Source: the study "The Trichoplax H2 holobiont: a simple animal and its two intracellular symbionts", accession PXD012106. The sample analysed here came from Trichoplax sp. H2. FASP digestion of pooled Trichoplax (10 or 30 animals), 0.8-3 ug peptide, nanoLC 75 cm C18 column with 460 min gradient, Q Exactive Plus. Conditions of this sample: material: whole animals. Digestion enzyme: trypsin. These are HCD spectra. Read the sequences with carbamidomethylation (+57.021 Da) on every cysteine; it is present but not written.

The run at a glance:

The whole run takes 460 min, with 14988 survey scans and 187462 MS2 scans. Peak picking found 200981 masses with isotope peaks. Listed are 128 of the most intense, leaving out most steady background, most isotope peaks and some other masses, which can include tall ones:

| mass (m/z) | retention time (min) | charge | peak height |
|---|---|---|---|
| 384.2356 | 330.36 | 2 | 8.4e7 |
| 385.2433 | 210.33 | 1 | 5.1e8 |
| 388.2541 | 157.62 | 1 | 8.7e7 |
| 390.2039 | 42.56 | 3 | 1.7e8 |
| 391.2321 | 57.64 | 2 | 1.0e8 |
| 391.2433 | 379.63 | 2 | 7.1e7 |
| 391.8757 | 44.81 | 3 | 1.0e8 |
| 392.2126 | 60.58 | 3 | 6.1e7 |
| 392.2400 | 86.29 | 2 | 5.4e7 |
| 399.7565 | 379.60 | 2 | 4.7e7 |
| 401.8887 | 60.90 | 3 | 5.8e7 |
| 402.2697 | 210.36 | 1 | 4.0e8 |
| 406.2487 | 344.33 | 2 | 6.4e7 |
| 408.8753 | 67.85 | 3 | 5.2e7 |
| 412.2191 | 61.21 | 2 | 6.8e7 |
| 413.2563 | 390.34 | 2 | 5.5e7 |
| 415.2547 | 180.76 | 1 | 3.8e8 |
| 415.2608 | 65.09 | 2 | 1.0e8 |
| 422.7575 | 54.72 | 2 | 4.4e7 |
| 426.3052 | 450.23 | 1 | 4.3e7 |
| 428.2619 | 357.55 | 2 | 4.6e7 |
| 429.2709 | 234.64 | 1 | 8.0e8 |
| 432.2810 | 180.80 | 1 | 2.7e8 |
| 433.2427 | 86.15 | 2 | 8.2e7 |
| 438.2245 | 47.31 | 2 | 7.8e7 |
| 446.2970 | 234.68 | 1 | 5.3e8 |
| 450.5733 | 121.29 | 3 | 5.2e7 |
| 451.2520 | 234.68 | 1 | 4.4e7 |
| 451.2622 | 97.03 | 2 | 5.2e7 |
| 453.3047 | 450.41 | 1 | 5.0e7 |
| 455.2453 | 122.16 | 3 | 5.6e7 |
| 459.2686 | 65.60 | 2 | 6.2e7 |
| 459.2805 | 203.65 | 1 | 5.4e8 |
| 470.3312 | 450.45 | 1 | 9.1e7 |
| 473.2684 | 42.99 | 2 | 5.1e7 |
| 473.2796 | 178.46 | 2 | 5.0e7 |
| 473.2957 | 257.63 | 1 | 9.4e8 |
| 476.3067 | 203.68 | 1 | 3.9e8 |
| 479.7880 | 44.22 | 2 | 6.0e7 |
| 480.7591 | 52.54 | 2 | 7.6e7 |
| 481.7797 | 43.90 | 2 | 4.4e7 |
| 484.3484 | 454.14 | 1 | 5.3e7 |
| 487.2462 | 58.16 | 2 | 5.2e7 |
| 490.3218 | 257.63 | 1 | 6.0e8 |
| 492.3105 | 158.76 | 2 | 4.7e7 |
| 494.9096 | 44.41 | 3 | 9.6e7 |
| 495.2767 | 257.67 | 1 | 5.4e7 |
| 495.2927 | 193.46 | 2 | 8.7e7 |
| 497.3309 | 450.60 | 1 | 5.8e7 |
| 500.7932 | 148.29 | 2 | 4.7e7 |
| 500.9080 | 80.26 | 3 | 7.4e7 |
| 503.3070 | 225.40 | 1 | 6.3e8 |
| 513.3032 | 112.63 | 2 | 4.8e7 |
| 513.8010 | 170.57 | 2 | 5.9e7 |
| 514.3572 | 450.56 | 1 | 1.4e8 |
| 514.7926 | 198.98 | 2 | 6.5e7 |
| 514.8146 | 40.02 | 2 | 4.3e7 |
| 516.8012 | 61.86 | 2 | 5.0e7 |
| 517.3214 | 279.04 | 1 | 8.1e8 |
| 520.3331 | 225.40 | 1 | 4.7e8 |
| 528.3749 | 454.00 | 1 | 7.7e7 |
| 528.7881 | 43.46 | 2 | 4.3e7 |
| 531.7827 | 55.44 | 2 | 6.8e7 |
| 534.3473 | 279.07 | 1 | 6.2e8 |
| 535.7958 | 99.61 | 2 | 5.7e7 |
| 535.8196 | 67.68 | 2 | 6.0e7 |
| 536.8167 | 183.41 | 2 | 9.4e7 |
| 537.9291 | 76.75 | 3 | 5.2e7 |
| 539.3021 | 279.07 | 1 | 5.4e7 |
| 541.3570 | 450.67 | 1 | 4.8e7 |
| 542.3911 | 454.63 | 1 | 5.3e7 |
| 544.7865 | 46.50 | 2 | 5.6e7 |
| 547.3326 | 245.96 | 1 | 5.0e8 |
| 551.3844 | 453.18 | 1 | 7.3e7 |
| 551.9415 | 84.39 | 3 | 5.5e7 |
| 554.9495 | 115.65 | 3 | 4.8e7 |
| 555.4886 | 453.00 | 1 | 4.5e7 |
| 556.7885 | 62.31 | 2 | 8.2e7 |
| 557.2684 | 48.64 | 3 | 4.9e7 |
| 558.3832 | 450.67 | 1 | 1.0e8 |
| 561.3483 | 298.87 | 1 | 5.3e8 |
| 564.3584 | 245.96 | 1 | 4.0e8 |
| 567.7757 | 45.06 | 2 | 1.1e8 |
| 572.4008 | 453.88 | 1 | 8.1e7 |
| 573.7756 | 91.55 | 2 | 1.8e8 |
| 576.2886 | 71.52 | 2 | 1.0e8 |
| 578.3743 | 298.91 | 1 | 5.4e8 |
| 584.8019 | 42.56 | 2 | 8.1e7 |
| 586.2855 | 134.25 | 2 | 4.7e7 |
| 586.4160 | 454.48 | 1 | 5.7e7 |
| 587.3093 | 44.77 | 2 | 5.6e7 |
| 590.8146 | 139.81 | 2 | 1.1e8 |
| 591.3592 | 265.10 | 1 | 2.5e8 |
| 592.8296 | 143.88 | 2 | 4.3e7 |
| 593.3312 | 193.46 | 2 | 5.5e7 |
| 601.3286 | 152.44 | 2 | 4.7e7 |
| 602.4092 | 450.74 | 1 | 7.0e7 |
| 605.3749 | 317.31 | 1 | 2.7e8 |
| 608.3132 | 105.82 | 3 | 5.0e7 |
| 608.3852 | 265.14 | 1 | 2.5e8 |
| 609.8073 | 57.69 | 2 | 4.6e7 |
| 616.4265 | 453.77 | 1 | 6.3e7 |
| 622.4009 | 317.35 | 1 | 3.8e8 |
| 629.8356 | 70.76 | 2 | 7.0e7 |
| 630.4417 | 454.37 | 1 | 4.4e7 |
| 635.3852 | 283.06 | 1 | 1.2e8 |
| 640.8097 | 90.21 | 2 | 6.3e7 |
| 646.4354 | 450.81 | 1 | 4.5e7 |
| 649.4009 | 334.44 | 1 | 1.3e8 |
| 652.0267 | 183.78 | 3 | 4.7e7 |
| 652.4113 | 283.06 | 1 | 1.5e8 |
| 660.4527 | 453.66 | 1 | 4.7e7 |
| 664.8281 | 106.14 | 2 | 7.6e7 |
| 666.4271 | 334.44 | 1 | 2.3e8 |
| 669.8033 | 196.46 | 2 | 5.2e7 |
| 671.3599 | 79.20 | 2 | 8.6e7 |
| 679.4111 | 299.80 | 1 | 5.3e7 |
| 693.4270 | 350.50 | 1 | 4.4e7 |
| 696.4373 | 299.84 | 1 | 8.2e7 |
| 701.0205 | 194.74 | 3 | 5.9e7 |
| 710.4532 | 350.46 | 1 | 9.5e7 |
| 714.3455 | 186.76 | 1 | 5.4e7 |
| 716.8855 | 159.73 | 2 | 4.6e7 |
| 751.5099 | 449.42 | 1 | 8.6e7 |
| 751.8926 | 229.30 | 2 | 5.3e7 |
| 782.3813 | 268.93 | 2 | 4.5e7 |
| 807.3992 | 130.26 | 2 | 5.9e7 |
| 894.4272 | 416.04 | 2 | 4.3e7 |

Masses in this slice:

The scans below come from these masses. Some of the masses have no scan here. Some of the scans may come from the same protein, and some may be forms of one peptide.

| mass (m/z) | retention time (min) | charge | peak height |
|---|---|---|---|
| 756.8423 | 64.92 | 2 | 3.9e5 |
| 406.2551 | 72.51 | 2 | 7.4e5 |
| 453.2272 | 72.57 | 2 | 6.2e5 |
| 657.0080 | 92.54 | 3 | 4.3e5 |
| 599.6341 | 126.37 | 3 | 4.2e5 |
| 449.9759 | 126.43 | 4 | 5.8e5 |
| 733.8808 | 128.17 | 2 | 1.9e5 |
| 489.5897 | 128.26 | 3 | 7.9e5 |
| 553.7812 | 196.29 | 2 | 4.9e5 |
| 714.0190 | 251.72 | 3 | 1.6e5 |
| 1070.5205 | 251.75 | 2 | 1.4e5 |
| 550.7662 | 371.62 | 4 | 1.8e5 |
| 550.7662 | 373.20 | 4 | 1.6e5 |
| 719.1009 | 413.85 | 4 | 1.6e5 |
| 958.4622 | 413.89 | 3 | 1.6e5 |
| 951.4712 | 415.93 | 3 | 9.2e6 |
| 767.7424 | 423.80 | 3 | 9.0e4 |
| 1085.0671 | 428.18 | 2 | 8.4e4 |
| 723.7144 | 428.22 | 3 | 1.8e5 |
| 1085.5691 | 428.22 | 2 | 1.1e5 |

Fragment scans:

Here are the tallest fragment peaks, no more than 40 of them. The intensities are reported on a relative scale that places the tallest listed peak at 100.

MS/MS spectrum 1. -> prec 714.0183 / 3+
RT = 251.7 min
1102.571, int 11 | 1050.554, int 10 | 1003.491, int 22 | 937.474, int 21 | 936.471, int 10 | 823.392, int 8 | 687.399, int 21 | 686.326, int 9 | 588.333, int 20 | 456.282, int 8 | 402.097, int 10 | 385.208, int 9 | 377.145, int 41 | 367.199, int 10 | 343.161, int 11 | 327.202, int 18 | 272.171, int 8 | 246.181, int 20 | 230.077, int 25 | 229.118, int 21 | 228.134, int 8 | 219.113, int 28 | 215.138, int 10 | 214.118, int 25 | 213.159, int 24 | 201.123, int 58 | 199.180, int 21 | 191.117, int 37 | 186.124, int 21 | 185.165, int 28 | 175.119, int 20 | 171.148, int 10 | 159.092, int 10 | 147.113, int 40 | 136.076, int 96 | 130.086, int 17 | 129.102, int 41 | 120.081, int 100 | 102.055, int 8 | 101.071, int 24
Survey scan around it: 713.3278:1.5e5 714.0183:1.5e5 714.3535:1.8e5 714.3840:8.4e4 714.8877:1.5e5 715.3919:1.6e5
Match: EVVGVTCTYGNCLVDQVVK [0.90]
Ion assignments:
1102.571, int 11 unassigned | 1050.554, int 10 unassigned | 1003.491, int 22 unassigned | 937.474, int 21 unassigned | 936.471, int 10 unassigned | 823.392, int 8 unassigned | 687.399, int 21 y6 | 686.326, int 9 unassigned | 588.333, int 20 y5 | 456.282, int 8 y4-NH3 | 402.097, int 10 unassigned | 385.208, int 9 b4 | 377.145, int 41 unassigned | 367.199, int 10 b4-H2O | 343.161, int 11 int. VDQ | 327.202, int 18 int. QVV | 272.171, int 8 unassigned | 246.181, int 20 y2 | 230.077, int 25 unassigned | 229.118, int 21 b2 | 228.134, int 8 unassigned | 219.113, int 28 unassigned | 215.138, int 10 unassigned | 214.118, int 25 unassigned | 213.159, int 24 unassigned | 201.123, int 58 a2 | 199.180, int 21 unassigned | 191.117, int 37 unassigned | 186.124, int 21 unassigned | 185.165, int 28 unassigned | 175.119, int 20 unassigned | 171.148, int 10 unassigned | 159.092, int 10 unassigned | 147.113, int 40 y1 | 136.076, int 96 imm. Y | 130.086, int 17 y1-NH3 | 129.102, int 41 y1-H2O | 120.081, int 100 unassigned | 102.055, int 8 a1 | 101.071, int 24 imm. Q

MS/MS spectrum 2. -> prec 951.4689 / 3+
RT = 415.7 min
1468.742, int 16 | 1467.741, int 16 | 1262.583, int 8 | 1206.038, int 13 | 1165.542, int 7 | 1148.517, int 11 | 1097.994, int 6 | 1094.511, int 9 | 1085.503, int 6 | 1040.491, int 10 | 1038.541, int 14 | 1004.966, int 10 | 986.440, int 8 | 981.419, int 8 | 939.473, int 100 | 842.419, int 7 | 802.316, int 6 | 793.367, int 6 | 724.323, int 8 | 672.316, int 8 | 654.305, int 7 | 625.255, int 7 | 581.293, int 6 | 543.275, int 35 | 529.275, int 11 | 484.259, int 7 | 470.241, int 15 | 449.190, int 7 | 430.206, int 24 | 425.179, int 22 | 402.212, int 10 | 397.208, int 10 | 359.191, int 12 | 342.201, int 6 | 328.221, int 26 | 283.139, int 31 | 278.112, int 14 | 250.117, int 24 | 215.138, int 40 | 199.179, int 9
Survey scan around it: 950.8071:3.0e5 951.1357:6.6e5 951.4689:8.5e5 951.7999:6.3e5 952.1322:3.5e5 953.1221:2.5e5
Match: TLLLDTDAGIDDAHALMVALTHDNCR isolated at M+1 [0.90]
Ion assignments:
1468.742, int 16 unassigned | 1467.741, int 16 unassigned | 1262.583, int 8 y23++ | 1206.038, int 13 y22++ | 1165.542, int 7 unassigned | 1148.517, int 11 y21++ | 1097.994, int 6 y20++ | 1094.511, int 9 unassigned | 1085.503, int 6 y9 | 1040.491, int 10 y19++ | 1038.541, int 14 unassigned | 1004.966, int 10 y18++ | 986.440, int 8 y8 | 981.419, int 8 unassigned | 939.473, int 100 unassigned | 842.419, int 7 unassigned | 802.316, int 6 y6 | 793.367, int 6 unassigned | 724.323, int 8 unassigned | 672.316, int 8 unassigned | 654.305, int 7 unassigned | 625.255, int 7 unassigned | 581.293, int 6 unassigned | 543.275, int 35 unassigned | 529.275, int 11 unassigned | 484.259, int 7 unassigned | 470.241, int 15 unassigned | 449.190, int 7 y3 | 430.206, int 24 unassigned | 425.179, int 22 unassigned | 402.212, int 10 unassigned | 397.208, int 10 unassigned | 359.191, int 12 unassigned | 342.201, int 6 int. LLD | 328.221, int 26 b3 | 283.139, int 31 unassigned | 278.112, int 14 unassigned | 250.117, int 24 unassigned | 215.138, int 40 b2 | 199.179, int 9 unassigned

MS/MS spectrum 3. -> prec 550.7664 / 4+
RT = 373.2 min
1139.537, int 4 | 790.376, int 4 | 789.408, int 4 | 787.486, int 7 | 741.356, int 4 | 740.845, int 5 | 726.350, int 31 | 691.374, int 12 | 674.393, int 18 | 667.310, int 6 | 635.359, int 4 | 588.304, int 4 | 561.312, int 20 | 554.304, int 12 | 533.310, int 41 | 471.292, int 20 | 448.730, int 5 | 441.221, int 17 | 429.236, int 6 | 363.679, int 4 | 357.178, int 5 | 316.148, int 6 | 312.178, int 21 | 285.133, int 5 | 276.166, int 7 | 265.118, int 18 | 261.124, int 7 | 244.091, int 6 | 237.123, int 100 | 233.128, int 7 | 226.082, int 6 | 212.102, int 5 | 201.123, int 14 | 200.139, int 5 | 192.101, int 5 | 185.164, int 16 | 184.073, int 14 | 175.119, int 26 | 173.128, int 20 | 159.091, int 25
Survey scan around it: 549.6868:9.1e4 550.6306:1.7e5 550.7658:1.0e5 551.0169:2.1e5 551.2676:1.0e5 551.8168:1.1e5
Match: TYENLVFHGQDGLGDIEHR [0.99]
Ion assignments:
1139.537, int 4 y10 | 790.376, int 4 y14++ | 789.408, int 4 unassigned | 787.486, int 7 unassigned | 741.356, int 4 unassigned | 740.845, int 5 y13++ | 726.350, int 31 y6 | 691.374, int 12 unassigned | 674.393, int 18 unassigned | 667.310, int 6 y12++ | 635.359, int 4 unassigned | 588.304, int 4 unassigned | 561.312, int 20 unassigned | 554.304, int 12 y4 | 533.310, int 41 unassigned | 471.292, int 20 unassigned | 448.730, int 5 y8++ | 441.221, int 17 y3 | 429.236, int 6 unassigned | 363.679, int 4 y6++ | 357.178, int 5 int. ENL | 316.148, int 6 unassigned | 312.178, int 21 y2 | 285.133, int 5 int. FH | 276.166, int 7 unassigned | 265.118, int 18 b2 | 261.124, int 7 unassigned | 244.091, int 6 int. EN | 237.123, int 100 a2 | 233.128, int 7 unassigned | 226.082, int 6 int. EN-H2O | 212.102, int 5 unassigned | 201.123, int 14 unassigned | 200.139, int 5 unassigned | 192.101, int 5 unassigned | 185.164, int 16 unassigned | 184.073, int 14 unassigned | 175.119, int 26 y1 | 173.128, int 20 unassigned | 159.091, int 25 unassigned

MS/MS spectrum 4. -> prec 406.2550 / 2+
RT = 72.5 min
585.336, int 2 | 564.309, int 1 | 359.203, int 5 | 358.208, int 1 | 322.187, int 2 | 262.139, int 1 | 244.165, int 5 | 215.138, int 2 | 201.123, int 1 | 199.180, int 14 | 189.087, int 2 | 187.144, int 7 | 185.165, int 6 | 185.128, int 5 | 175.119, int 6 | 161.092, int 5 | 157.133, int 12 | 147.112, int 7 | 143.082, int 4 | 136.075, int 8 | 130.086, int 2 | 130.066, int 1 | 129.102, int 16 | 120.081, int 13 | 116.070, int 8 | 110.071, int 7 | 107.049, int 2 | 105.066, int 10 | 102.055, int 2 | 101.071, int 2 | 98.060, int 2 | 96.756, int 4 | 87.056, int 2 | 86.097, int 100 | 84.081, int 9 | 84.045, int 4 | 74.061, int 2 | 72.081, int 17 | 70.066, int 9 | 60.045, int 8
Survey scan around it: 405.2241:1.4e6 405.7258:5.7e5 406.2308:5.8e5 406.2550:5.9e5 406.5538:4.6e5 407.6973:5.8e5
Match: LLQVNPK [0.95]
Ion assignments:
585.336, int 2 y5 | 564.309, int 1 unassigned | 359.203, int 5 unassigned | 358.208, int 1 y3 | 322.187, int 2 unassigned | 262.139, int 1 unassigned | 244.165, int 5 y2 | 215.138, int 2 unassigned | 201.123, int 1 unassigned | 199.180, int 14 a2 | 189.087, int 2 unassigned | 187.144, int 7 unassigned | 185.165, int 6 unassigned | 185.128, int 5 unassigned | 175.119, int 6 unassigned | 161.092, int 5 unassigned | 157.133, int 12 unassigned | 147.112, int 7 y1 | 143.082, int 4 unassigned | 136.075, int 8 unassigned | 130.086, int 2 y1-NH3 | 130.066, int 1 unassigned | 129.102, int 16 y1-H2O | 120.081, int 13 unassigned | 116.070, int 8 unassigned | 110.071, int 7 unassigned | 107.049, int 2 unassigned | 105.066, int 10 unassigned | 102.055, int 2 unassigned | 101.071, int 2 imm. Q | 98.060, int 2 unassigned | 96.756, int 4 unassigned | 87.056, int 2 imm. N | 86.097, int 100 imm. L/I | 84.081, int 9 imm. K-NH3 | 84.045, int 4 imm. Q-NH3 | 74.061, int 2 unassigned | 72.081, int 17 imm. V | 70.066, int 9 imm. P | 60.045, int 8 unassigned

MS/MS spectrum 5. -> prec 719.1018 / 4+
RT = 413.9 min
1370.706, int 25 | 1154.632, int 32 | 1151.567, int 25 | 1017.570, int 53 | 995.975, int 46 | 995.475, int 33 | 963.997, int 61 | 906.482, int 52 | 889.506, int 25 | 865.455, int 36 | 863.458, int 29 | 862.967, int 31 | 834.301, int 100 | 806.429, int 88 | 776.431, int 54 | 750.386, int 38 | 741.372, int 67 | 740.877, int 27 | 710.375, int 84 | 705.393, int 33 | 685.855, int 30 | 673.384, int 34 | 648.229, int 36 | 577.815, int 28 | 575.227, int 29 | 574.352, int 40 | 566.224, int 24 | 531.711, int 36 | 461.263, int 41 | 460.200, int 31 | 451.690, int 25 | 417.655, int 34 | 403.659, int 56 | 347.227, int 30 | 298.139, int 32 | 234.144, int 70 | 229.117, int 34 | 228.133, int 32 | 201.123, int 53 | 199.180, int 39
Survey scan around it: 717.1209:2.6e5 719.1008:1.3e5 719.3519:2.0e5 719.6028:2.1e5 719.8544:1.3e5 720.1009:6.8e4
Match: CDDKEWIDSLLQSEHGAIAMINLSK [0.99]
Ion assignments:
1370.706, int 25 y13 | 1154.632, int 32 y11 | 1151.567, int 25 unassigned | 1017.570, int 53 y10 | 995.975, int 46 unassigned | 995.475, int 33 unassigned | 963.997, int 61 y18++ | 906.482, int 52 y17++ | 889.506, int 25 y8 | 865.455, int 36 unassigned | 863.458, int 29 unassigned | 862.967, int 31 y16++ | 834.301, int 100 b6 | 806.429, int 88 y15++ | 776.431, int 54 y7 | 750.386, int 38 unassigned | 741.372, int 67 y14-NH3++ | 740.877, int 27 y14-H2O++ | 710.375, int 84 unassigned | 705.393, int 33 y6 | 685.855, int 30 y13++ | 673.384, int 34 unassigned | 648.229, int 36 b5 | 577.815, int 28 y11++ | 575.227, int 29 b9++ | 574.352, int 40 y5 | 566.224, int 24 b9-H2O++ | 531.711, int 36 b8++ | 461.263, int 41 y4 | 460.200, int 31 unassigned | 451.690, int 25 unassigned | 417.655, int 34 b6++ | 403.659, int 56 unassigned | 347.227, int 30 y3 | 298.139, int 32 unassigned | 234.144, int 70 y2 | 229.117, int 34 int. ID | 228.133, int 32 int. IN | 201.123, int 53 int. SL | 199.180, int 39 unassigned

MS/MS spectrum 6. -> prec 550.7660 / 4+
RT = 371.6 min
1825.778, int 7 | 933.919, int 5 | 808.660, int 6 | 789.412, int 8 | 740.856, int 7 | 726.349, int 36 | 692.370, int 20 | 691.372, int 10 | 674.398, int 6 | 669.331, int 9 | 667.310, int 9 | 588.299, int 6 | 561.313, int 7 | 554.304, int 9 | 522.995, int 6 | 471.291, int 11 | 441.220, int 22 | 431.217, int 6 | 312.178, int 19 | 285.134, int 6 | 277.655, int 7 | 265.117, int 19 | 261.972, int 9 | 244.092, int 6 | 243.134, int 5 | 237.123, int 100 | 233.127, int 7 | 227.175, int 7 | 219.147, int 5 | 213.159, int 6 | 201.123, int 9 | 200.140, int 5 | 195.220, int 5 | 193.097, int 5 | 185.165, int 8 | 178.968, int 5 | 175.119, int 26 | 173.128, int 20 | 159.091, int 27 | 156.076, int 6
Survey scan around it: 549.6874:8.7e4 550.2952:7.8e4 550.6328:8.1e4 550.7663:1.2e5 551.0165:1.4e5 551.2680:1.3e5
The same precursor as scan 3, but 2 min earlier. The peaks in common include scan 3's b2, y1, y2, y3, y4, y6, y12++ and y13++.
Match: TYENLVFHGQDGLGDIEHR [0.99]
Ion assignments:
1825.778, int 7 unassigned | 933.919, int 5 unassigned | 808.660, int 6 unassigned | 789.412, int 8 unassigned | 740.856, int 7 y13++ | 726.349, int 36 y6 | 692.370, int 20 unassigned | 691.372, int 10 unassigned | 674.398, int 6 unassigned | 669.331, int 9 y5 | 667.310, int 9 y12++ | 588.299, int 6 unassigned | 561.313, int 7 unassigned | 554.304, int 9 y4 | 522.995, int 6 unassigned | 471.291, int 11 unassigned | 441.220, int 22 y3 | 431.217, int 6 unassigned | 312.178, int 19 y2 | 285.134, int 6 int. FH | 277.655, int 7 y4++ | 265.117, int 19 b2 | 261.972, int 9 unassigned | 244.092, int 6 int. EN | 243.134, int 5 int. IE | 237.123, int 100 a2 | 233.127, int 7 unassigned | 227.175, int 7 unassigned | 219.147, int 5 unassigned | 213.159, int 6 int. LV | 201.123, int 9 unassigned | 200.140, int 5 unassigned | 195.220, int 5 unassigned | 193.097, int 5 unassigned | 185.165, int 8 int. LV-CO | 178.968, int 5 unassigned | 175.119, int 26 y1 | 173.128, int 20 unassigned | 159.091, int 27 unassigned | 156.076, int 6 unassigned

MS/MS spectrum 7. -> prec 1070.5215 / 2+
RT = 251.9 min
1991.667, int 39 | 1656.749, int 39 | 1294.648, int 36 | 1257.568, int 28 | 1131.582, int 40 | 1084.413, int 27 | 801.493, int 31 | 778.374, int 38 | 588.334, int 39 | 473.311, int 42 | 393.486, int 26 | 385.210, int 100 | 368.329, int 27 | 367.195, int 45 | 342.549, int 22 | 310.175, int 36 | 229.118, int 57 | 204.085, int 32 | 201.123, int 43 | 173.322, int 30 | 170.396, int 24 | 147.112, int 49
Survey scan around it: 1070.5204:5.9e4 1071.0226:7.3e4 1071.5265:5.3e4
The same neutral mass as scan 1, in a different charge state and at about the same time. Shared peaks include scan 1's b2, b4, y1 and y5.
Match: EVVGVTCTYGNCLVDQVVK [0.99]
Ion assignments:
1991.667, int 39 unassigned | 1656.749, int 39 y14 | 1294.648, int 36 y11 | 1257.568, int 28 unassigned | 1131.582, int 40 y10 | 1084.413, int 27 unassigned | 801.493, int 31 unassigned | 778.374, int 38 y13++ | 588.334, int 39 y5 | 473.311, int 42 y4 | 393.486, int 26 unassigned | 385.210, int 100 b4 | 368.329, int 27 unassigned | 367.195, int 45 b4-H2O | 342.549, int 22 unassigned | 310.175, int 36 b3-H2O | 229.118, int 57 b2 | 204.085, int 32 unassigned | 201.123, int 43 a2 | 173.322, int 30 unassigned | 170.396, int 24 unassigned | 147.112, int 49 y1

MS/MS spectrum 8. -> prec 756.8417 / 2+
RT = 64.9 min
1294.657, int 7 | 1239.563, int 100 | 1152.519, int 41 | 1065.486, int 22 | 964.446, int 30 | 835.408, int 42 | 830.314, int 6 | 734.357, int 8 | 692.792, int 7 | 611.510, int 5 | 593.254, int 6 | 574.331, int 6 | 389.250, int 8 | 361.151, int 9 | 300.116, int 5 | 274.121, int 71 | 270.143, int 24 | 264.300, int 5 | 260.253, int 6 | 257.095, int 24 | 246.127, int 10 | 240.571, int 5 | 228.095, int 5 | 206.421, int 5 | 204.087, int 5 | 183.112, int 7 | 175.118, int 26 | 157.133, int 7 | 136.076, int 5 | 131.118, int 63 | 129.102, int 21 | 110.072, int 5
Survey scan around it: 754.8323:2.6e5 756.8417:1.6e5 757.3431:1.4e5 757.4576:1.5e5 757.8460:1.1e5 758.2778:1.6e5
Match: LCSSTETCNATIR [0.99]
Ion assignments:
1294.657, int 7 unassigned | 1239.563, int 100 y11 | 1152.519, int 41 y10 | 1065.486, int 22 y9 | 964.446, int 30 y8 | 835.408, int 42 y7 | 830.314, int 6 unassigned | 734.357, int 8 y6 | 692.792, int 7 unassigned | 611.510, int 5 unassigned | 593.254, int 6 unassigned | 574.331, int 6 y5 | 389.250, int 8 y3 | 361.151, int 9 b3 | 300.116, int 5 unassigned | 274.121, int 71 b2 | 270.143, int 24 unassigned | 264.300, int 5 unassigned | 260.253, int 6 unassigned | 257.095, int 24 unassigned | 246.127, int 10 a2 | 240.571, int 5 unassigned | 228.095, int 5 unassigned | 206.421, int 5 unassigned | 204.087, int 5 unassigned | 183.112, int 7 unassigned | 175.118, int 26 y1 | 157.133, int 7 unassigned | 136.076, int 5 unassigned | 131.118, int 63 unassigned | 129.102, int 21 unassigned | 110.072, int 5 unassigned

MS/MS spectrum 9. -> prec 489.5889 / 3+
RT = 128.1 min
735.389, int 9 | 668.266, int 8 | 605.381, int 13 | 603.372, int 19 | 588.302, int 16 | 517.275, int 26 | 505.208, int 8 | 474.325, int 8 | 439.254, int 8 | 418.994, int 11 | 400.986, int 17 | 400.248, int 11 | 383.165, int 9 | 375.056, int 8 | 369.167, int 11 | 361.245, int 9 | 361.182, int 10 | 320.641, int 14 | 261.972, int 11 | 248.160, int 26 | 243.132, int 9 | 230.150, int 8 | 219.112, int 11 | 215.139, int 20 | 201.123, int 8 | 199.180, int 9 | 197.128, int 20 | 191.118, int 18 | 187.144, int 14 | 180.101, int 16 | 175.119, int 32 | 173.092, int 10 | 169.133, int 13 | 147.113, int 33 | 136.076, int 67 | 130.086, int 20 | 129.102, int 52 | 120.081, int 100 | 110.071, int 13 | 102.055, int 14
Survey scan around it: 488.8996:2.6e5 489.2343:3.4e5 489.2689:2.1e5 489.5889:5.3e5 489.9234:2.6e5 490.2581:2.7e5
Match: TKCDYPVEIITK [0.99]
Ion assignments:
735.389, int 9 unassigned | 668.266, int 8 b5 | 605.381, int 13 unassigned | 603.372, int 19 y5 | 588.302, int 16 unassigned | 517.275, int 26 unassigned | 505.208, int 8 b4 | 474.325, int 8 y4 | 439.254, int 8 int. PVEI | 418.994, int 11 unassigned | 400.986, int 17 unassigned | 400.248, int 11 y7++ | 383.165, int 9 b6++ | 375.056, int 8 unassigned | 369.167, int 11 unassigned | 361.245, int 9 y3 | 361.182, int 10 unassigned | 320.641, int 14 unassigned | 261.972, int 11 unassigned | 248.160, int 26 y2 | 243.132, int 9 unassigned | 230.150, int 8 b2 | 219.112, int 11 unassigned | 215.139, int 20 unassigned | 201.123, int 8 unassigned | 199.180, int 9 unassigned | 197.128, int 20 unassigned | 191.118, int 18 unassigned | 187.144, int 14 unassigned | 180.101, int 16 unassigned | 175.119, int 32 unassigned | 173.092, int 10 unassigned | 169.133, int 13 unassigned | 147.113, int 33 y1 | 136.076, int 67 imm. Y | 130.086, int 20 y1-NH3 | 129.102, int 52 y1-H2O | 120.081, int 100 unassigned | 110.071, int 13 unassigned | 102.055, int 14 imm. E

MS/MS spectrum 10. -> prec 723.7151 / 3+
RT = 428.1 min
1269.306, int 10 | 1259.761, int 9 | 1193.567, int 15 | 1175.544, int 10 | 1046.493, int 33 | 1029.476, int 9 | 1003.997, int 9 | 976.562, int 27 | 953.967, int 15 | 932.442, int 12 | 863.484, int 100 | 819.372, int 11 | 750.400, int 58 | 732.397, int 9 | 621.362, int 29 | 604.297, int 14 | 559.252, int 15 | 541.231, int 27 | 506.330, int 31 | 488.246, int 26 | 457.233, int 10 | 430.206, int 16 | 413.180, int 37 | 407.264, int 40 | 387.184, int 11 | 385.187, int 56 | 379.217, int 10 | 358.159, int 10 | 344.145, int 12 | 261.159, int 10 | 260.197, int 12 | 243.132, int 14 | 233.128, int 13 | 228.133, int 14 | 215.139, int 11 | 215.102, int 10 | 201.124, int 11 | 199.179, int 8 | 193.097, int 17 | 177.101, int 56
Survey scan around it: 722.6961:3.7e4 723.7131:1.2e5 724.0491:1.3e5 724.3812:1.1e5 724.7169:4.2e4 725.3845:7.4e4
Match: EPGFQPYLNFLLEDVFLK [0.99]
Ion assignments:
1269.306, int 10 unassigned | 1259.761, int 9 unassigned | 1193.567, int 15 b10 | 1175.544, int 10 b10-H2O | 1046.493, int 33 b9 | 1029.476, int 9 b9-NH3 | 1003.997, int 9 unassigned | 976.562, int 27 y8 | 953.967, int 15 unassigned | 932.442, int 12 b8 | 863.484, int 100 y7 | 819.372, int 11 b7 | 750.400, int 58 y6 | 732.397, int 9 y6-H2O | 621.362, int 29 y5 | 604.297, int 14 unassigned | 559.252, int 15 b5 | 541.231, int 27 b5-H2O | 506.330, int 31 y4 | 488.246, int 26 int. PYLN | 457.233, int 10 unassigned | 430.206, int 16 int. PGFQ | 413.180, int 37 b4-H2O | 407.264, int 40 y3 | 387.184, int 11 unassigned | 385.187, int 56 unassigned | 379.217, int 10 unassigned | 358.159, int 10 int. LED | 344.145, int 12 int. EDV | 261.159, int 10 int. FL | 260.197, int 12 y2 | 243.132, int 14 int. LE | 233.128, int 13 unassigned | 228.133, int 14 int. LN | 215.139, int 11 int. LE-CO | 215.102, int 10 int. DV | 201.124, int 11 unassigned | 199.179, int 8 unassigned | 193.097, int 17 unassigned | 177.101, int 56 unassigned

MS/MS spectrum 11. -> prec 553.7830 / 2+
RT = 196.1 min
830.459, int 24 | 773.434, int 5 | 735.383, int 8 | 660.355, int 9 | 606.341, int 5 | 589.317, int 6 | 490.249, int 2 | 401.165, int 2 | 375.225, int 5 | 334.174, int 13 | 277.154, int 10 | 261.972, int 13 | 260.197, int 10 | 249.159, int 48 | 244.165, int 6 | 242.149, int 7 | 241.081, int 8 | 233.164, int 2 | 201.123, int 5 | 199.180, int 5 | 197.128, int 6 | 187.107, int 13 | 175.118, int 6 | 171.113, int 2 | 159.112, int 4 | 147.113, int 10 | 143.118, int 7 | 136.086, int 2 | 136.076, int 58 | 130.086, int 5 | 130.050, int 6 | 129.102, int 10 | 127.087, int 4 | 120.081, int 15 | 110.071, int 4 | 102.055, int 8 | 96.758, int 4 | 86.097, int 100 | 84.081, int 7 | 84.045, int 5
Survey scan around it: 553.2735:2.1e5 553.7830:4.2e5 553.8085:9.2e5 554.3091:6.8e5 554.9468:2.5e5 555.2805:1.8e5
Match: (ac)-SEIESLTTGK [0.75]; alternatively EFGRNQDIK [0.05]
Ion assignments for the leading candidate:
830.459, int 24 y8-H2O | 773.434, int 5 unassigned | 735.383, int 8 y7 | 660.355, int 9 unassigned | 606.341, int 5 y6 | 589.317, int 6 y6-NH3 | 490.249, int 2 unassigned | 401.165, int 2 unassigned | 375.225, int 5 unassigned | 334.174, int 13 unassigned | 277.154, int 10 unassigned | 261.972, int 13 unassigned | 260.197, int 10 unassigned | 249.159, int 48 unassigned | 244.165, int 6 unassigned | 242.149, int 7 unassigned | 241.081, int 8 b2-H2O | 233.164, int 2 unassigned | 201.123, int 5 int. SL | 199.180, int 5 unassigned | 197.128, int 6 unassigned | 187.107, int 13 y2-NH3 | 175.118, int 6 unassigned | 171.113, int 2 unassigned | 159.112, int 4 unassigned | 147.113, int 10 y1 | 143.118, int 7 unassigned | 136.086, int 2 unassigned | 136.076, int 58 unassigned | 130.086, int 5 y1-NH3 | 130.050, int 6 b1 | 129.102, int 10 y1-H2O | 127.087, int 4 unassigned | 120.081, int 15 unassigned | 110.071, int 4 unassigned | 102.055, int 8 a1 | 96.758, int 4 unassigned | 86.097, int 100 imm. L/I | 84.081, int 7 imm. K-NH3 | 84.045, int 5 imm. E-H2O
Further peaks fit a co-eluting peptide: LYGLAVDDIK (2+), giving 260.197 y2 | 277.154 b2 | 334.174 b3 | 375.225 y3 | 490.249 y4 | 660.355 y6

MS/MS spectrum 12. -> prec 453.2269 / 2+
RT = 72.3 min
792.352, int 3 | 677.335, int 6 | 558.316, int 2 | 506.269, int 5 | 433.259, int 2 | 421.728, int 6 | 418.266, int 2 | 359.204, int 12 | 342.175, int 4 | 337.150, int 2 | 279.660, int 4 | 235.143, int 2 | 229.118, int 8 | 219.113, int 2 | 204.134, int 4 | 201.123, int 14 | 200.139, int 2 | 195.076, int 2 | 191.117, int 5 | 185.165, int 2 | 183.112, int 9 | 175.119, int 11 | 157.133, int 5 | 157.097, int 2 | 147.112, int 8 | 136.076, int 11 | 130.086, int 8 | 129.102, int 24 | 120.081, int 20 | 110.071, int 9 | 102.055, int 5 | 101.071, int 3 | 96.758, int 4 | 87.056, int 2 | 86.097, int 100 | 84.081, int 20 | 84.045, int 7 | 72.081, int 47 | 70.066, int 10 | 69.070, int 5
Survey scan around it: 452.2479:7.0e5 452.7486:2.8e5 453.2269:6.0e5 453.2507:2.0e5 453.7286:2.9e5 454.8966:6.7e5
Match: IDGNFPSR [0.99]
Ion assignments:
792.352, int 3 unassigned | 677.335, int 6 y6 | 558.316, int 2 unassigned | 506.269, int 5 y4 | 433.259, int 2 unassigned | 421.728, int 6 unassigned | 418.266, int 2 unassigned | 359.204, int 12 y3 | 342.175, int 4 y3-NH3 | 337.150, int 2 unassigned | 279.660, int 4 unassigned | 235.143, int 2 unassigned | 229.118, int 8 b2 | 219.113, int 2 unassigned | 204.134, int 4 unassigned | 201.123, int 14 a2 | 200.139, int 2 unassigned | 195.076, int 2 unassigned | 191.117, int 5 unassigned | 185.165, int 2 unassigned | 183.112, int 9 unassigned | 175.119, int 11 y1 | 157.133, int 5 unassigned | 157.097, int 2 unassigned | 147.112, int 8 unassigned | 136.076, int 11 unassigned | 130.086, int 8 unassigned | 129.102, int 24 unassigned | 120.081, int 20 imm. F | 110.071, int 9 unassigned | 102.055, int 5 unassigned | 101.071, int 3 unassigned | 96.758, int 4 unassigned | 87.056, int 2 imm. N | 86.097, int 100 imm. L/I | 84.081, int 20 unassigned | 84.045, int 7 unassigned | 72.081, int 47 unassigned | 70.066, int 10 imm. P | 69.070, int 5 unassigned

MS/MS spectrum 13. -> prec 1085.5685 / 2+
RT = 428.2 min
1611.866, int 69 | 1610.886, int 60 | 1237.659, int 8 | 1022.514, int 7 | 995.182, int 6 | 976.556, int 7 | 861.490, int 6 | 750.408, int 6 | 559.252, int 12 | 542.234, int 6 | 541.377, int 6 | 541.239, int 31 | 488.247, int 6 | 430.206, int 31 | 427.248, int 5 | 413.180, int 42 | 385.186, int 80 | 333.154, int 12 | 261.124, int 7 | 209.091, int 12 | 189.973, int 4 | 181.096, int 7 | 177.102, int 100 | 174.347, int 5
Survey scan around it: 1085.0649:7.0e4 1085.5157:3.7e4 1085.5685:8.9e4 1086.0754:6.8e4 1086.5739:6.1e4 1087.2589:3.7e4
Match: EPGFQPYLNFLLEDVFLK isolated at M+1 [0.60]
Ion assignments:
1611.866, int 69 unassigned | 1610.886, int 60 y13 | 1237.659, int 8 y10 | 1022.514, int 7 unassigned | 995.182, int 6 unassigned | 976.556, int 7 y8 | 861.490, int 6 unassigned | 750.408, int 6 y6 | 559.252, int 12 b5 | 542.234, int 6 b5-NH3 | 541.377, int 6 unassigned | 541.239, int 31 b5-H2O | 488.247, int 6 int. PYLN | 430.206, int 31 int. PGFQ | 427.248, int 5 unassigned | 413.180, int 42 b4-H2O | 385.186, int 80 unassigned | 333.154, int 12 int. GFQ | 261.124, int 7 unassigned | 209.091, int 12 b2-H2O | 189.973, int 4 unassigned | 181.096, int 7 unassigned | 177.102, int 100 unassigned | 174.347, int 5 unassigned

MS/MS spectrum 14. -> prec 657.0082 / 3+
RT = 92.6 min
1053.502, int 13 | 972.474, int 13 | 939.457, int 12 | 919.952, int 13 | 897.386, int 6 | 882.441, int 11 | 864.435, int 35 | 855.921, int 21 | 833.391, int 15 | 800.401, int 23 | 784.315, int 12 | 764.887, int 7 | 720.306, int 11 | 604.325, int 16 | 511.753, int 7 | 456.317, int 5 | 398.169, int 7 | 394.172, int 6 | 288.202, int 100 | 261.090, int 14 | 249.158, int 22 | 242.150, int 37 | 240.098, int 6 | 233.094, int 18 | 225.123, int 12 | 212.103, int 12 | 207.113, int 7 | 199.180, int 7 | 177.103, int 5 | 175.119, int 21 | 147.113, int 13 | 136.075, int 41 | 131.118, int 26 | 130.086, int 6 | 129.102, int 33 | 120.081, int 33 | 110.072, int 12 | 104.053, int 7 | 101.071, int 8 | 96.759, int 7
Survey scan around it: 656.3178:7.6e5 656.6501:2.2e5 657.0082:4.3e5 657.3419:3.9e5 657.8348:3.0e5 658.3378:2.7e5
Match: IQQATIQEGNREPTDLR [0.90]
Ion assignments:
1053.502, int 13 unassigned | 972.474, int 13 unassigned | 939.457, int 12 unassigned | 919.952, int 13 y16-NH3++ | 897.386, int 6 unassigned | 882.441, int 11 unassigned | 864.435, int 35 y15++ | 855.921, int 21 y15-NH3++ | 833.391, int 15 unassigned | 800.401, int 23 y14++ | 784.315, int 12 unassigned | 764.887, int 7 y13++ | 720.306, int 11 unassigned | 604.325, int 16 unassigned | 511.753, int 7 unassigned | 456.317, int 5 unassigned | 398.169, int 7 unassigned | 394.172, int 6 unassigned | 288.202, int 100 y2 | 261.090, int 14 unassigned | 249.158, int 22 unassigned | 242.150, int 37 b2 | 240.098, int 6 unassigned | 233.094, int 18 unassigned | 225.123, int 12 b2-NH3 | 212.103, int 12 unassigned | 207.113, int 7 unassigned | 199.180, int 7 unassigned | 177.103, int 5 unassigned | 175.119, int 21 y1 | 147.113, int 13 unassigned | 136.075, int 41 unassigned | 131.118, int 26 unassigned | 130.086, int 6 unassigned | 129.102, int 33 unassigned | 120.081, int 33 unassigned | 110.072, int 12 unassigned | 104.053, int 7 unassigned | 101.071, int 8 imm. Q | 96.759, int 7 unassigned

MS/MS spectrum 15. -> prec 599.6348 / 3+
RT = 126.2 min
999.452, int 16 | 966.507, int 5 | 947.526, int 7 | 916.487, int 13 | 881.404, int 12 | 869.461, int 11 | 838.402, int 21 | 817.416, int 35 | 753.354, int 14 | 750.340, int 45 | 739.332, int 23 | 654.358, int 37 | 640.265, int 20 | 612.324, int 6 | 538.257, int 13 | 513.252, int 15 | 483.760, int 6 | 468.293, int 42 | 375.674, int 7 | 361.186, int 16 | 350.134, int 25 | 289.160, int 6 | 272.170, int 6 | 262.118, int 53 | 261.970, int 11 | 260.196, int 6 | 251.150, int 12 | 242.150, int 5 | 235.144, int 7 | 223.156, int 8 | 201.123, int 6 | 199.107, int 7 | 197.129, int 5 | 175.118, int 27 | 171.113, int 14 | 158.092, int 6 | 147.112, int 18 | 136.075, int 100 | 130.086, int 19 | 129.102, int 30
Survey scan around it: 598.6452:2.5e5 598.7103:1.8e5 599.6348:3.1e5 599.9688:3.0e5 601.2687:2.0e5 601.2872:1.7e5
Match: EHGATSGIQVYGEPVPR [0.99]
Ion assignments:
999.452, int 16 unassigned | 966.507, int 5 unassigned | 947.526, int 7 unassigned | 916.487, int 13 y8 | 881.404, int 12 b9 | 869.461, int 11 unassigned | 838.402, int 21 unassigned | 817.416, int 35 y7 | 753.354, int 14 b8 | 750.340, int 45 unassigned | 739.332, int 23 unassigned | 654.358, int 37 y6 | 640.265, int 20 b7 | 612.324, int 6 unassigned | 538.257, int 13 unassigned | 513.252, int 15 unassigned | 483.760, int 6 unassigned | 468.293, int 42 y4 | 375.674, int 7 unassigned | 361.186, int 16 unassigned | 350.134, int 25 int. YGE | 289.160, int 6 unassigned | 272.170, int 6 y2 | 262.118, int 53 unassigned | 261.970, int 11 unassigned | 260.196, int 6 unassigned | 251.150, int 12 unassigned | 242.150, int 5 int. IQ | 235.144, int 7 unassigned | 223.156, int 8 unassigned | 201.123, int 6 unassigned | 199.107, int 7 unassigned | 197.129, int 5 int. PV | 175.118, int 27 y1 | 171.113, int 14 int. GI | 158.092, int 6 y1-NH3 | 147.112, int 18 unassigned | 136.075, int 100 imm. Y | 130.086, int 19 unassigned | 129.102, int 30 unassigned

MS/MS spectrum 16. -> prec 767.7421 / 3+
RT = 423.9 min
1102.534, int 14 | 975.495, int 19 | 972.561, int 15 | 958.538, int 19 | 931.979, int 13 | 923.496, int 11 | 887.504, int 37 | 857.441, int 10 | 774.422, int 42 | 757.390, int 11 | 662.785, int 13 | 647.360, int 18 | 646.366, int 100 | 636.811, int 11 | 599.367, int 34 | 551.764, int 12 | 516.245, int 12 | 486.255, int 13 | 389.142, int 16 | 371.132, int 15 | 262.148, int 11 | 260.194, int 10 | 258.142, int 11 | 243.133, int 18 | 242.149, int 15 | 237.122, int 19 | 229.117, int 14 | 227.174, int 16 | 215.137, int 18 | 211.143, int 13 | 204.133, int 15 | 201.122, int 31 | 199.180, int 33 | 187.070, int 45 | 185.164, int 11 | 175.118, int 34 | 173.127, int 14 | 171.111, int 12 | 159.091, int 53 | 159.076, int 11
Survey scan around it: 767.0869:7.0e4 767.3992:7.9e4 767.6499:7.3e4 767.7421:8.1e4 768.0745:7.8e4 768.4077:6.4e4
Match: EGYPAWDVLAVAAALQPNFIR [0.90]
Ion assignments:
1102.534, int 14 unassigned | 975.495, int 19 unassigned | 972.561, int 15 unassigned | 958.538, int 19 y8 | 931.979, int 13 unassigned | 923.496, int 11 unassigned | 887.504, int 37 y7 | 857.441, int 10 unassigned | 774.422, int 42 y6 | 757.390, int 11 y6-NH3 | 662.785, int 13 unassigned | 647.360, int 18 unassigned | 646.366, int 100 y5 | 636.811, int 11 unassigned | 599.367, int 34 unassigned | 551.764, int 12 unassigned | 516.245, int 12 unassigned | 486.255, int 13 unassigned | 389.142, int 16 unassigned | 371.132, int 15 unassigned | 262.148, int 11 unassigned | 260.194, int 10 unassigned | 258.142, int 11 unassigned | 243.133, int 18 unassigned | 242.149, int 15 int. LQ | 237.122, int 19 unassigned | 229.117, int 14 unassigned | 227.174, int 16 unassigned | 215.137, int 18 unassigned | 211.143, int 13 unassigned | 204.133, int 15 unassigned | 201.122, int 31 unassigned | 199.180, int 33 unassigned | 187.070, int 45 b2 | 185.164, int 11 unassigned | 175.118, int 34 y1 | 173.127, int 14 unassigned | 171.111, int 12 int. AV | 159.091, int 53 imm. W | 159.076, int 11 a2

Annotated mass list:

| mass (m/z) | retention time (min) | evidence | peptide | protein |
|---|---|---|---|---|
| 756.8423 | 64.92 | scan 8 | LCSSTETCNATIR | Nuclear pore complex protein Nup205 (B3RT35) |
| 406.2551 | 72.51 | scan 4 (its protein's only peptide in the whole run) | LLQVNPK | Protein kinase domain-containing protein (B3S815) (rests on one peptide) |
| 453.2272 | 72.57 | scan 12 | IDGNFPSR | Inosine/uridine-preferring nucleoside hydrolase domain-containing protein (B3RPK7) |
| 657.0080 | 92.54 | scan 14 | IQQATIQEGNREPTDLR | Nuclear pore complex protein Nup205 (B3RT35) |
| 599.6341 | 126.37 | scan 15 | EHGATSGIQVYGEPVPR | Nuclear pore complex protein Nup205 (B3RT35) |
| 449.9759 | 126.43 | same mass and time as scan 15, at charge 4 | EHGATSGIQVYGEPVPR | Nuclear pore complex protein Nup205 (B3RT35) |
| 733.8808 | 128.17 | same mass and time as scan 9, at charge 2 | TKCDYPVEIITK | Inosine/uridine-preferring nucleoside hydrolase domain-containing protein (B3RPK7) |
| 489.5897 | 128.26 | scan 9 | TKCDYPVEIITK | Inosine/uridine-preferring nucleoside hydrolase domain-containing protein (B3RPK7) |
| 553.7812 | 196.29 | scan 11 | (ac)-SEIESLTTGK (uncertain) | Inosine/uridine-preferring nucleoside hydrolase domain-containing protein (B3RPK7), if the peptide is right |
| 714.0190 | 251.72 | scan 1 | EVVGVTCTYGNCLVDQVVK | Inosine/uridine-preferring nucleoside hydrolase domain-containing protein (B3RPK7) |
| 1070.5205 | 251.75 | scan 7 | EVVGVTCTYGNCLVDQVVK | Inosine/uridine-preferring nucleoside hydrolase domain-containing protein (B3RPK7) |
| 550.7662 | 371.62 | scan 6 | TYENLVFHGQDGLGDIEHR | Inosine/uridine-preferring nucleoside hydrolase domain-containing protein (B3RPK7) |
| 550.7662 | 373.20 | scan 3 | TYENLVFHGQDGLGDIEHR | Inosine/uridine-preferring nucleoside hydrolase domain-containing protein (B3RPK7) |
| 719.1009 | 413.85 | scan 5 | CDDKEWIDSLLQSEHGAIAMINLSK | Inosine/uridine-preferring nucleoside hydrolase domain-containing protein (B3RPK7) |
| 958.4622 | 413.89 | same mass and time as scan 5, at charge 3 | CDDKEWIDSLLQSEHGAIAMINLSK | Inosine/uridine-preferring nucleoside hydrolase domain-containing protein (B3RPK7) |
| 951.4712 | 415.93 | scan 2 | TLLLDTDAGIDDAHALMVALTHDNCR isolated at M+1 | Inosine/uridine-preferring nucleoside hydrolase domain-containing protein (B3RPK7) |
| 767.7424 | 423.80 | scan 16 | EGYPAWDVLAVAAALQPNFIR | Inosine/uridine-preferring nucleoside hydrolase domain-containing protein (B3RPK7) |
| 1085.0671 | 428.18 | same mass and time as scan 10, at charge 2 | EPGFQPYLNFLLEDVFLK | Nuclear pore complex protein Nup205 (B3RT35) |
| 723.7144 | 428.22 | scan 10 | EPGFQPYLNFLLEDVFLK | Nuclear pore complex protein Nup205 (B3RT35) |
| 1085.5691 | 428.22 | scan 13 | EPGFQPYLNFLLEDVFLK isolated at M+1 (uncertain) | Nuclear pore complex protein Nup205 (B3RT35), if the peptide is right |

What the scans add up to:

- Scans 1, 2, 3, 5, 6, 7, 9, 12 and 16: 7 peptides of Inosine/uridine-preferring nucleoside hydrolase domain-containing protein (TRIADDRAFT_53575, B3RPK7, Trichoplax adhaerens). These scans cover residues 12-56, 82-125, 148-155, 250-270 and 296-307 of its 330 residues. Scan 11 may belong here too.
- Scans 8, 10, 14 and 15: 4 peptides of Nuclear pore complex protein Nup205 (TRIADDRAFT_22433, B3RT35, Trichoplax adhaerens). These scans cover residues 53-69, 407-423, 705-722 and 1044-1056 of its 1593 residues. Scan 13 may belong here too.